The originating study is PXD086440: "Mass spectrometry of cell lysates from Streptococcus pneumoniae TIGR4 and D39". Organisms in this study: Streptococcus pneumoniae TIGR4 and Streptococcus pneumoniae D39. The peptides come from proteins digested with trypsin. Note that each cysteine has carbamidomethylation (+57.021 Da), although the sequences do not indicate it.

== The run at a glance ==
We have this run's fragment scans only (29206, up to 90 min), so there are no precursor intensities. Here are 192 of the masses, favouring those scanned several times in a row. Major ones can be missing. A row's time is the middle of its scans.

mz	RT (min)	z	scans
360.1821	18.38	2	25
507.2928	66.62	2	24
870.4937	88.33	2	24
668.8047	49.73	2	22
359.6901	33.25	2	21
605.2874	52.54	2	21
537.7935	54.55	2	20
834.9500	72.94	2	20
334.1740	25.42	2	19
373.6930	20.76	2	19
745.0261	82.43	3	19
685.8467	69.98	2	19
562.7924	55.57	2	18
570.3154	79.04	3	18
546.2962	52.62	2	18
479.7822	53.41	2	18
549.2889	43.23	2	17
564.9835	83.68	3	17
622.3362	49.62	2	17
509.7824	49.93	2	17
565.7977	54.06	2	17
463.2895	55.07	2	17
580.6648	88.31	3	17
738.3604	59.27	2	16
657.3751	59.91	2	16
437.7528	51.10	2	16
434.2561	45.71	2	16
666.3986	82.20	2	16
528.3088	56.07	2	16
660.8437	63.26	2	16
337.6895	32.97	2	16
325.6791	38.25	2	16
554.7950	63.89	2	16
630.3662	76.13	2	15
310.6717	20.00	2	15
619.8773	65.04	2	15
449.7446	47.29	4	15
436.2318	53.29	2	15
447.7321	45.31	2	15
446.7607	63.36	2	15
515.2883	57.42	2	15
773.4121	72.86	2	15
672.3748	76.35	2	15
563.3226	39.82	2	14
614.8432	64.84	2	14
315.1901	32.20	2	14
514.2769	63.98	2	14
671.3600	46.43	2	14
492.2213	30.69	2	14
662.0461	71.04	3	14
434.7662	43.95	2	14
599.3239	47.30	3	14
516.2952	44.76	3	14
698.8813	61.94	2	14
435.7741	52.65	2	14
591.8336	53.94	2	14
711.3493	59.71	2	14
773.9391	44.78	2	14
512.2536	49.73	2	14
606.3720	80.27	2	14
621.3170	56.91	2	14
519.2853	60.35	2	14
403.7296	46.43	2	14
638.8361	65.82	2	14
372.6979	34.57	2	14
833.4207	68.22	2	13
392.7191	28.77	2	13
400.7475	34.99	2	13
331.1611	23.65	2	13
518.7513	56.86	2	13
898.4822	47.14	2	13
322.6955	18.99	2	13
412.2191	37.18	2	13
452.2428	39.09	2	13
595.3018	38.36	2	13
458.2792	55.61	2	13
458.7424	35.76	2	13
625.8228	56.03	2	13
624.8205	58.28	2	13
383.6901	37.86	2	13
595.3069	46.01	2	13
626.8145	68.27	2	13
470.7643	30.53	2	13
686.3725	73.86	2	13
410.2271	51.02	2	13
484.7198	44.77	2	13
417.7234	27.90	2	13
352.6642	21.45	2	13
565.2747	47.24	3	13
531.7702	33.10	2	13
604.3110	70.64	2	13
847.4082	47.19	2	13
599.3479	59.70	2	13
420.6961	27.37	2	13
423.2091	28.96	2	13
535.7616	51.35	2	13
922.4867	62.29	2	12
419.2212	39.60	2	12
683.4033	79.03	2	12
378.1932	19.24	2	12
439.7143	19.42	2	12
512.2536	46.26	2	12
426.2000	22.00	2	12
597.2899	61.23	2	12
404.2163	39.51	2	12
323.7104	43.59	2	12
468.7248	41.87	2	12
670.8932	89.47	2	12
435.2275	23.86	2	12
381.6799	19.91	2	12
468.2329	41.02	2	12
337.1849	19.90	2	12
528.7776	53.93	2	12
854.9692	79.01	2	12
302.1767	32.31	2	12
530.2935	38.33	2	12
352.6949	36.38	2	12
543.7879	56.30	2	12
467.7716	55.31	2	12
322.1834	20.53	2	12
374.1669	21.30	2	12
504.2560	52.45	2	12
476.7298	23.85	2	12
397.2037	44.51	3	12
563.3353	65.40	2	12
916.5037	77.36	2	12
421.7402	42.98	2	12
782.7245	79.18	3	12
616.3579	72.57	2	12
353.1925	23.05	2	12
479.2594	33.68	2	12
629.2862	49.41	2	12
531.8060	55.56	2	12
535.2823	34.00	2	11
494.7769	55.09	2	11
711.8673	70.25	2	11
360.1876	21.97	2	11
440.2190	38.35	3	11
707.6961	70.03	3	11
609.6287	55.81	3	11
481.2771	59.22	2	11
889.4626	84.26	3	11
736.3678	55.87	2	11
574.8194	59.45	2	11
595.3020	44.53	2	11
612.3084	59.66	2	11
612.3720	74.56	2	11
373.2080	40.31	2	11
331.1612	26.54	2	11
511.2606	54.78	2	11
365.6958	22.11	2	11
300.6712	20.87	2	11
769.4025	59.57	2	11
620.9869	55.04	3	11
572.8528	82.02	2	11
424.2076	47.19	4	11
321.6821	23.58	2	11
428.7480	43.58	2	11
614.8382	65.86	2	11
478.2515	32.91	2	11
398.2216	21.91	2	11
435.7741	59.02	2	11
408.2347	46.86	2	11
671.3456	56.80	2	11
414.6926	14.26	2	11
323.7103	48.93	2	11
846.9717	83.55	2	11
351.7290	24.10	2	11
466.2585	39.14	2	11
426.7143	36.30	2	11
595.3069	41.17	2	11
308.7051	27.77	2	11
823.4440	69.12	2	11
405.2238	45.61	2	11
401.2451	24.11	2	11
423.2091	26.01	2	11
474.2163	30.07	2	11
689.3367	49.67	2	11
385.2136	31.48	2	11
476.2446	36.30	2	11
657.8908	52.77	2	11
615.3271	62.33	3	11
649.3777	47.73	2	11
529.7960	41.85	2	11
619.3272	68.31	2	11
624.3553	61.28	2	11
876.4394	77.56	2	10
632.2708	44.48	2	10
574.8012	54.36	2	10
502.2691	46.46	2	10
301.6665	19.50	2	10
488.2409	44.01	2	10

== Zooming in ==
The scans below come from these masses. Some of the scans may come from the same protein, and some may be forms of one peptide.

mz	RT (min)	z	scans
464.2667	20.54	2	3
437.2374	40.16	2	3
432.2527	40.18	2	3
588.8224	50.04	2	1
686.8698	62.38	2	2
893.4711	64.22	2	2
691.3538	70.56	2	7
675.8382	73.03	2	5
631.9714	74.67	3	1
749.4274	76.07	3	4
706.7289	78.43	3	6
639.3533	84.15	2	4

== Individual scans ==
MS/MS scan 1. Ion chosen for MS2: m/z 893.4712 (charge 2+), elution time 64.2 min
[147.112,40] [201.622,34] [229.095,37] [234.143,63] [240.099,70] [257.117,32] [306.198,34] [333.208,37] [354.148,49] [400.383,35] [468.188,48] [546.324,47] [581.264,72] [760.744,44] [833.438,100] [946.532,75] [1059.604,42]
Peak identities:
- y1, 147.112
- y2, 234.143
- y3, 333.208
- y5, 546.324
- y8, 833.438
- y9, 946.532
- y10, 1059.604
- b2-NH3, 240.099
- b4-NH3, 468.188
- b5-NH3, 581.264
- NN internal, 229.095
First choice: QQNNIELIASENVVSK
Chance of being right: 90%
Protein: Serine hydroxymethyltransferase (glyA, Q04KR0)

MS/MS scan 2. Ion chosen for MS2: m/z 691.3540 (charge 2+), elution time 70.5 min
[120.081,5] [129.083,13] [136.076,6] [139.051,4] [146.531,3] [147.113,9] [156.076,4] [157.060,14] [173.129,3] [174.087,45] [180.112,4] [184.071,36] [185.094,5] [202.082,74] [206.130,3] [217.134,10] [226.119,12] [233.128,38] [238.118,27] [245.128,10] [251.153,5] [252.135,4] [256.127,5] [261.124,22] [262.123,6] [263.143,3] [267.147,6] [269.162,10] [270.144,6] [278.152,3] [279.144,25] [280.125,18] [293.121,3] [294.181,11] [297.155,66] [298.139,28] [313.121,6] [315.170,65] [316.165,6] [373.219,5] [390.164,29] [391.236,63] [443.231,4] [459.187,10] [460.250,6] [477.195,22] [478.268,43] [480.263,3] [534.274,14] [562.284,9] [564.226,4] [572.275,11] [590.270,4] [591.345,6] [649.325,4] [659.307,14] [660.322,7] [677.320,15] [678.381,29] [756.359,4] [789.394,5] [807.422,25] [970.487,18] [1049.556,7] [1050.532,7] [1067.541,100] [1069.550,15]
Peak identities:
- y1, 147.113
- y2, 294.181
- y3, 391.236
- y4, 478.268
- y5, 591.345
- y6, 678.381
- y7, 807.422
- y8, 970.487
- y9, 1067.541
- y9++, 534.274
- b2, 202.082
- b3, 315.170
- y4-H2O, 460.250
- b2-H2O, 184.071
- b3-H2O, 297.155
- b3-NH3, 298.139
- a2, 174.087
- PF-CO internal, 217.134
- PY-CO internal, 233.128
- PF internal, 245.128
- PY internal, 261.124
- PYE internal, 390.164
- PYES internal, 477.195
- imm(F), 120.081
- imm(Y), 136.076
First choice: NSIPYESLSPFK
Chance of being right: 99%
Protein: a variant or close relative of Serine hydroxymethyltransferase (glyA, Q04KR0)

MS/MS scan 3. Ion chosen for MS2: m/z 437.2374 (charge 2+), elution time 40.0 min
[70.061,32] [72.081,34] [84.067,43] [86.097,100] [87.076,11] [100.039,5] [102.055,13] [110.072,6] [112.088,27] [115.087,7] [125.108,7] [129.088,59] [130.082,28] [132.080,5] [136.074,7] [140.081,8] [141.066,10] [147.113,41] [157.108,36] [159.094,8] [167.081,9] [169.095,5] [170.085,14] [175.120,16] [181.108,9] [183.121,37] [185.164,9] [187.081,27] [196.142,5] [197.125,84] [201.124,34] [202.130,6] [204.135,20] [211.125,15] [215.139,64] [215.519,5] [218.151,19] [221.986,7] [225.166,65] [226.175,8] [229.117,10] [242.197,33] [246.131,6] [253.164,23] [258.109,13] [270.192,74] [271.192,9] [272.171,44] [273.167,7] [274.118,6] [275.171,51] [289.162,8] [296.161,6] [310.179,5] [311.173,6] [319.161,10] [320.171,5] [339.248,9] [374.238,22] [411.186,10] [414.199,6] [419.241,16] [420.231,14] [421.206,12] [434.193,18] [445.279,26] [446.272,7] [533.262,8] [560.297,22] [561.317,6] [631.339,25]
Peak identities:
- y1, 147.113
- y2, 218.151
- y3, 275.171
- y4, 374.238
- y5, 445.279
- y6, 560.297
- y7, 631.339
- y2-NH3, 201.124
- b3-H2O, 296.161
- b4-H2O, 411.186
- a1, 102.055
- a2, 215.139
- ADA internal, 258.109
- imm(V), 72.081
- imm(L/I), 86.097
- y2-NH3 iso1, 202.130
First choice: EIADAVGAK
Chance of being right: 99%
Protein: Serine hydroxymethyltransferase (glyA, Q04KR0)

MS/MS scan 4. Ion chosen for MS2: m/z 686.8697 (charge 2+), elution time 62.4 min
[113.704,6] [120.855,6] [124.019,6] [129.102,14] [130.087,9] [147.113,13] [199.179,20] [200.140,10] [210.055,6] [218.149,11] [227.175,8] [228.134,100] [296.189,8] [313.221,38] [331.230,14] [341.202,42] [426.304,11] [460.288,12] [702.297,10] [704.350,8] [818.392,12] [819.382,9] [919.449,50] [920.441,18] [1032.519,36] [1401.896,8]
Peak identities:
- y1, 147.113
- y2, 218.149
- y3, 331.230
- y6, 704.350
- y7, 818.392
- y8, 919.449
- y9, 1032.519
- b3, 228.134
- y1-H2O, 129.102
- y1-NH3, 130.087
- y3-H2O, 313.221
- a3, 200.140
- LI-CO internal, 199.179
- LI internal, 227.175
First choice: GGLILTNDEELAK
Chance of being right: 99%
Protein: Serine hydroxymethyltransferase (glyA, Q04KR0)

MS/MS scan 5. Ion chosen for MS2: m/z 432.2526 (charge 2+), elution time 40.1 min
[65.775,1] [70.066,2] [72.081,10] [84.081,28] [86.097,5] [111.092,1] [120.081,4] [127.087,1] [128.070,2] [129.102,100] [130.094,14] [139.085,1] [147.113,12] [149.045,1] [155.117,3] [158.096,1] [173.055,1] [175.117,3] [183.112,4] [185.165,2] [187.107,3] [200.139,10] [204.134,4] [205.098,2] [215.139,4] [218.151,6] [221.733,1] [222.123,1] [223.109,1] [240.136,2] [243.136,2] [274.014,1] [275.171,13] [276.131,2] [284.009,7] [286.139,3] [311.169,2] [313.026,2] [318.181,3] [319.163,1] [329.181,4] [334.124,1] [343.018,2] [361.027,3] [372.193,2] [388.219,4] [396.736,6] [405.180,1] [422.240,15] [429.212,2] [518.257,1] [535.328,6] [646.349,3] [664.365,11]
Peak identities:
- y1, 147.113
- y2, 218.151
- y3, 275.171
- y4, 422.240
- y5, 535.328
- y6, 664.365
- y7++, 396.736
- b2, 200.139
- b3, 329.181
- b6, 646.349
- y1-H2O, 129.102
- y7-NH3++, 388.219
- b2-NH3, 183.112
- b3-H2O, 311.169
- IFG internal, 318.181
- imm(K-NH3), 84.081
- imm(L/I), 86.097
- imm(F), 120.081
First choice: AKEIFGAK
Chance of being right: 99%
Protein: Serine hydroxymethyltransferase (glyA, Q04KR0)

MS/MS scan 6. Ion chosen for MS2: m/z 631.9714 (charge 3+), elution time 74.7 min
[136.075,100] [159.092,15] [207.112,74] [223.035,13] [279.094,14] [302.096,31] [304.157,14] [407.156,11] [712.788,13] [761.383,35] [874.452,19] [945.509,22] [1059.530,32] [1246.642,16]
Peak identities:
- y2, 304.157
- y7, 874.452
- y9, 1059.530
- a2, 207.112
- YD internal, 279.094
- DAD internal, 302.096
- imm(Y), 136.075
- imm(W), 159.092
First choice: AYDADLWNAIAKEEER
Chance of being right: 90%
Protein: Serine hydroxymethyltransferase (glyA, Q04KR0)

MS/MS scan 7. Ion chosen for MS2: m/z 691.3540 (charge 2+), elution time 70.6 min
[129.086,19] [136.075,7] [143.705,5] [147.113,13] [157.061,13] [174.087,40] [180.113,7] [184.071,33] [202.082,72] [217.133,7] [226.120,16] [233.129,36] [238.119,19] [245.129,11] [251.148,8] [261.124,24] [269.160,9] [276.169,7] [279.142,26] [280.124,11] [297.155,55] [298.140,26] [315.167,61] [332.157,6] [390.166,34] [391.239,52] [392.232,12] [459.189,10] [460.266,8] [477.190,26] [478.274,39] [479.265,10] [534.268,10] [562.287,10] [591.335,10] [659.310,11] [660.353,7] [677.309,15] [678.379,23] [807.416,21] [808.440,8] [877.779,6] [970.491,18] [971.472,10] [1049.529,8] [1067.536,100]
The same precursor as scan 2 and at about the same time. Shared peaks include scan 2's y1, y3, y4, y6, y7, y8, y9 and y9++.
Peak identities:
- y1, 147.113
- y3, 391.239
- y4, 478.274
- y6, 678.379
- y7, 807.416
- y8, 970.491
- y9, 1067.536
- y9++, 534.268
- b2, 202.082
- b3, 315.167
- y2-H2O, 276.169
- y9-H2O, 1049.529
- b2-H2O, 184.071
- b3-H2O, 297.155
- b3-NH3, 298.140
- a2, 174.087
- PF-CO internal, 217.133
- PY-CO internal, 233.129
- PF internal, 245.129
- PY internal, 261.124
- PYE internal, 390.166
- PYESLS internal, 677.309
- imm(Y), 136.075
First choice: NSIPYESLSPFK
Chance of being right: 99%
Protein: a variant or close relative of Serine hydroxymethyltransferase (glyA, Q04KR0)

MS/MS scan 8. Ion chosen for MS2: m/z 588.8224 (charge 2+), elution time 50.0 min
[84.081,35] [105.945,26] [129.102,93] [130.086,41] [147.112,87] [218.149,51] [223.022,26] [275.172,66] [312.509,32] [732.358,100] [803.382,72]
Against scan 3, the neutral mass is about 303.17 Da heavier. Shared peaks include scan 3's y1, y2 and y3.
Peak identities:
- y1, 147.112
- y2, 218.149
- y3, 275.172
- b6, 732.358
- y1-H2O, 129.102
- y1-NH3, 130.086
- imm(K-NH3), 84.081
First choice: FREIADAVGAK
Chance of being right: 90%
Protein: Serine hydroxymethyltransferase (glyA, Q04KR0)

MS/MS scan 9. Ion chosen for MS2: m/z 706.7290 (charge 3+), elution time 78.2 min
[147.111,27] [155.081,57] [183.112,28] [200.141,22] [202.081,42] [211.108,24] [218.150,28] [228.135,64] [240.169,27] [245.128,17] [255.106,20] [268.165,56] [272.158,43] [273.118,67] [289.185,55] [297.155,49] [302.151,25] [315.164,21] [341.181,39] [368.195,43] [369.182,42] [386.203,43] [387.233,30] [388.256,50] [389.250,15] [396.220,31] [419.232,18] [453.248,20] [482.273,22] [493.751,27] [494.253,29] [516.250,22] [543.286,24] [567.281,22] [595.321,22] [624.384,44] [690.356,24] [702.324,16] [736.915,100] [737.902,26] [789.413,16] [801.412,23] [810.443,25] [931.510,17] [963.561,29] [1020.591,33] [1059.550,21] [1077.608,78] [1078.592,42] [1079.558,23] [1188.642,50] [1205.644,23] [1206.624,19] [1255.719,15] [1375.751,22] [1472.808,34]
Peak identities:
- y1, 147.111
- y2, 218.150
- y3, 289.185
- y4, 388.256
- y6, 624.384
- y9, 963.561
- y10, 1020.591
- y11, 1077.608
- y12, 1205.644
- y14, 1375.751
- y15, 1472.808
- y15++, 736.915
- y16++, 810.443
- b2, 228.135
- b3, 315.164
- b4, 386.203
- y3-NH3, 272.158
- y12-NH3, 1188.642
- b2-NH3, 211.108
- b3-H2O, 297.155
- b4-H2O, 368.195
- b4-NH3, 369.182
- a2, 200.141
- PG internal, 155.081
- NS internal, 202.081
- FP internal, 245.128
- PGI internal, 268.165
- NSA internal, 273.118
- FPG internal, 302.151
- PGIQ internal, 396.220
- PGIQG internal, 453.248
First choice: INSAIFPGIQGGPLEHVVAAK
Chance of being right: 99%
Protein: Serine hydroxymethyltransferase (glyA, Q04KR0)

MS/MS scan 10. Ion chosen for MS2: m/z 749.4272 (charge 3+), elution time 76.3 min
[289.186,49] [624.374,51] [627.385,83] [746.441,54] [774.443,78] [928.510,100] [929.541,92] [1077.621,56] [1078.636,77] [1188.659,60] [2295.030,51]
Against scan 9, the neutral mass is about 128.09 Da heavier. Shared peaks include that scan's y3, y6 and y11.
Peak identities:
- y3, 289.186
- y6, 624.374
- y11, 1077.621
- b6, 627.385
- b7, 774.443
- b9, 928.510
- y12-NH3, 1188.659
First choice: KINSAIFPGIQGGPLEHVVAAK
Chance of being right: 90%
Protein: Serine hydroxymethyltransferase (glyA, Q04KR0)

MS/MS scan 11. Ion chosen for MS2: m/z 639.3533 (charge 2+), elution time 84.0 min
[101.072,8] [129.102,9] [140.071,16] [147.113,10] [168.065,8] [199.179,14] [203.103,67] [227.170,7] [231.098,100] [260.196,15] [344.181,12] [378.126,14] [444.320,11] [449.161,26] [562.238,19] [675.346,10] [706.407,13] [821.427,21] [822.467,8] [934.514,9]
Peak identities:
- y1, 147.113
- y2, 260.196
- y4, 444.320
- y6, 706.407
- y7, 821.427
- y8, 934.514
- b2, 231.098
- b3, 344.181
- y1-H2O, 129.102
- a2, 203.103
- DFD internal, 378.126
First choice: TELLDFDAILK
Chance of being right: 99%
Protein: Serine hydroxymethyltransferase (glyA, Q04KR0)

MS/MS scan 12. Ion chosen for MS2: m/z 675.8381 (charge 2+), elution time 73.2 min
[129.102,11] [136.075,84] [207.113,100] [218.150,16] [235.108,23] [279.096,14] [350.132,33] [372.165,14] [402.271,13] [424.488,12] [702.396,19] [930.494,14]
Peak identities:
- y2, 218.150
- y4, 402.271
- y6, 702.396
- b2, 235.108
- b3, 350.132
- y1-H2O, 129.102
- a2, 207.113
- YD internal, 279.096
- WNA internal, 372.165
- imm(Y), 136.075
First choice: AYDADLWNAIAK
Chance of being right: 99%
Protein: Serine hydroxymethyltransferase (glyA, Q04KR0)

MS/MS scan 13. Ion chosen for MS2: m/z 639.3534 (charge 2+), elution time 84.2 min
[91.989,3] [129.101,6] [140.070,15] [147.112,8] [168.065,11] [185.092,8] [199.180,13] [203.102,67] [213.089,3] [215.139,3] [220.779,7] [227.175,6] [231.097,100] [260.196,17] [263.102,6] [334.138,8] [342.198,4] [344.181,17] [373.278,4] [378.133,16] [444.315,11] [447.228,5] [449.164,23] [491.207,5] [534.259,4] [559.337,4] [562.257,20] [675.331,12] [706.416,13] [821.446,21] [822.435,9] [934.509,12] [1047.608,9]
The same precursor as scan 11 and at about the same time. The peaks in common include that scan's b2, b3, y1, y2, y4, y6, y7 and y8.
Peak identities:
- y1, 147.112
- y2, 260.196
- y3, 373.278
- y4, 444.315
- y5, 559.337
- y6, 706.416
- y7, 821.446
- y8, 934.509
- y9, 1047.608
- b2, 231.097
- b3, 344.181
- y1-H2O, 129.101
- b2-H2O, 213.089
- a2, 203.102
- LL-CO internal, 199.180
- LL internal, 227.175
- DF internal, 263.102
- FDA internal, 334.138
- LLD internal, 342.198
- DFDA internal, 449.164
First choice: TELLDFDAILK
Chance of being right: 99%
Protein: Serine hydroxymethyltransferase (glyA, Q04KR0)

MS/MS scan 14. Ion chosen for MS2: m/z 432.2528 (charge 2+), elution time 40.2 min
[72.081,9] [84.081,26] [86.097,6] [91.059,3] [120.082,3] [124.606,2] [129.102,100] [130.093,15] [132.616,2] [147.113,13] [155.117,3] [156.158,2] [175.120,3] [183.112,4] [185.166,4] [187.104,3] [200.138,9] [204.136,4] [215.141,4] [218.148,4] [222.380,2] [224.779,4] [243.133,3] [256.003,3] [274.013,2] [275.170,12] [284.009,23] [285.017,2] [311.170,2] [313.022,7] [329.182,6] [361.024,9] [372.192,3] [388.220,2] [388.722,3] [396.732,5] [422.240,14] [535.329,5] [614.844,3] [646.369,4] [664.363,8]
Same precursor as scan 5 and at about the same time. Recurring here: scan 5's b3, y1, y2, y3, y4, y5, y6 and y7++.
Peak identities:
- y1, 147.113
- y2, 218.148
- y3, 275.170
- y4, 422.240
- y5, 535.329
- y6, 664.363
- y7++, 396.732
- b2, 200.138
- b3, 329.182
- b6, 646.369
- y1-H2O, 129.102
- y7-NH3++, 388.220
- b2-NH3, 183.112
- b3-H2O, 311.170
- imm(K-NH3), 84.081
- imm(L/I), 86.097
- imm(F), 120.082
First choice: AKEIFGAK
Chance of being right: 99%
Protein: Serine hydroxymethyltransferase (glyA, Q04KR0)

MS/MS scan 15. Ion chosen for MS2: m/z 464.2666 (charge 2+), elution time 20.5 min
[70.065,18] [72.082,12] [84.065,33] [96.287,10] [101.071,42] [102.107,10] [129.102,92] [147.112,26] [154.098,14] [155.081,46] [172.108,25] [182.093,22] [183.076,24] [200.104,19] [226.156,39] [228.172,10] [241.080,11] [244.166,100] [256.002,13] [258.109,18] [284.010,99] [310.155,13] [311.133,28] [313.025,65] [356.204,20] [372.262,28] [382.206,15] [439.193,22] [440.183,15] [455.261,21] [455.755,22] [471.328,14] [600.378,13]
Peak identities:
- y1, 147.112
- y2, 244.166
- y3, 372.262
- y4, 471.328
- y5, 600.378
- b2, 200.104
- y1-H2O, 129.102
- y2-H2O, 226.156
- y6-NH3++, 356.204
- b2-H2O, 182.093
- b2-NH3, 183.076
- b3-H2O, 310.155
- b3-NH3, 311.133
- b4-H2O, 439.193
- b4-NH3, 440.183
- b7-H2O++, 382.206
- a1, 101.071
- a2, 172.108
- parent-H2O++, 455.261
- parent-NH3++, 455.755
- VK internal, 228.172
- QE internal, 258.109
- imm(P), 70.065
- imm(V), 72.082
First choice: QAQEVKPK
Chance of being right: 99%
Protein: Serine hydroxymethyltransferase (glyA, Q04KR0)

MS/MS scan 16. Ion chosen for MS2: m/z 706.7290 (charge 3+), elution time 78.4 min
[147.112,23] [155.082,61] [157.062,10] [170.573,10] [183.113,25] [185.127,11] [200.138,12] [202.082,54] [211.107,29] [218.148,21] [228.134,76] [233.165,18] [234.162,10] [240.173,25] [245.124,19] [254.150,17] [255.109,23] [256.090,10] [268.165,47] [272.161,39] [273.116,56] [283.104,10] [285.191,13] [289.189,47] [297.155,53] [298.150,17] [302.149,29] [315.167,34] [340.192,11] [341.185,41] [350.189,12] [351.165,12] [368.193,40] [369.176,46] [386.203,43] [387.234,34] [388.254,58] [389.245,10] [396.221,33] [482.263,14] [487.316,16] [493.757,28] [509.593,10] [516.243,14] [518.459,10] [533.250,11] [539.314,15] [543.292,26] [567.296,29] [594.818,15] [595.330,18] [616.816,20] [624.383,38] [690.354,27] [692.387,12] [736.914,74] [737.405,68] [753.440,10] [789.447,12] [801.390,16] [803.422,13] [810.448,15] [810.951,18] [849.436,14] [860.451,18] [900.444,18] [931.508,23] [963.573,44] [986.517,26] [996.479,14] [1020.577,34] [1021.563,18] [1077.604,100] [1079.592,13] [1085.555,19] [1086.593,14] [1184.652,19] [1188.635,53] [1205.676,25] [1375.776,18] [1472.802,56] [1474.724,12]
Same precursor as scan 9 and at about the same time. Shared peaks include that scan's y6, y9, y10, y11, y14, y15, y15++ and y16++.
Peak identities:
- y1, 147.112
- y2, 218.148
- y3, 289.189
- y4, 388.254
- y5, 487.316
- y6, 624.383
- y7, 753.440
- y9, 963.573
- y10, 1020.577
- y11, 1077.604
- y11++, 539.314
- y12, 1205.676
- y14, 1375.776
- y15, 1472.802
- y15++, 736.914
- y16++, 810.448
- b2, 228.134
- b3, 315.167
- b4, 386.203
- b20++, 986.517
- y3-NH3, 272.161
- y12-NH3, 1188.635
- y12-NH3++, 594.818
- b2-NH3, 211.107
- b3-H2O, 297.155
- b4-H2O, 368.193
- b4-NH3, 369.176
- b5-NH3, 482.263
- a2, 200.138
- PG internal, 155.082
- AI internal, 185.127
- NS internal, 202.082
- PGI internal, 268.165
- FPG internal, 302.149
- PGIQ internal, 396.221
- y16++ iso1, 810.951
First choice: INSAIFPGIQGGPLEHVVAAK
Chance of being right: 99%
Protein: Serine hydroxymethyltransferase (glyA, Q04KR0)

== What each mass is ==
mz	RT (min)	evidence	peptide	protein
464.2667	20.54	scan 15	QAQEVKPK	glyA
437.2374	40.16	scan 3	EIADAVGAK	glyA
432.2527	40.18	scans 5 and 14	AKEIFGAK	glyA
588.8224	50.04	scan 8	FREIADAVGAK	glyA
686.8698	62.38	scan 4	GGLILTNDEELAK	glyA
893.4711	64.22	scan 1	QQNNIELIASENVVSK	glyA
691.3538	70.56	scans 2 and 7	NSIPYESLSPFK	a variant or close relative of glyA
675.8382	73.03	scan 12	AYDADLWNAIAK	glyA
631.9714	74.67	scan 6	AYDADLWNAIAKEEER	glyA
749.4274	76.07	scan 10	KINSAIFPGIQGGPLEHVVAAK	glyA
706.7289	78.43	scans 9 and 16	INSAIFPGIQGGPLEHVVAAK	glyA
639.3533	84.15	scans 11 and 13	TELLDFDAILK	glyA

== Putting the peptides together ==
- Scans 1, 2, 3, 4, 5, 6, 7, 8, 9, 10, 11, 12, 13, 14, 15 and 16: 12 peptides of Serine hydroxymethyltransferase (glyA, Q04KR0) or of its close relatives.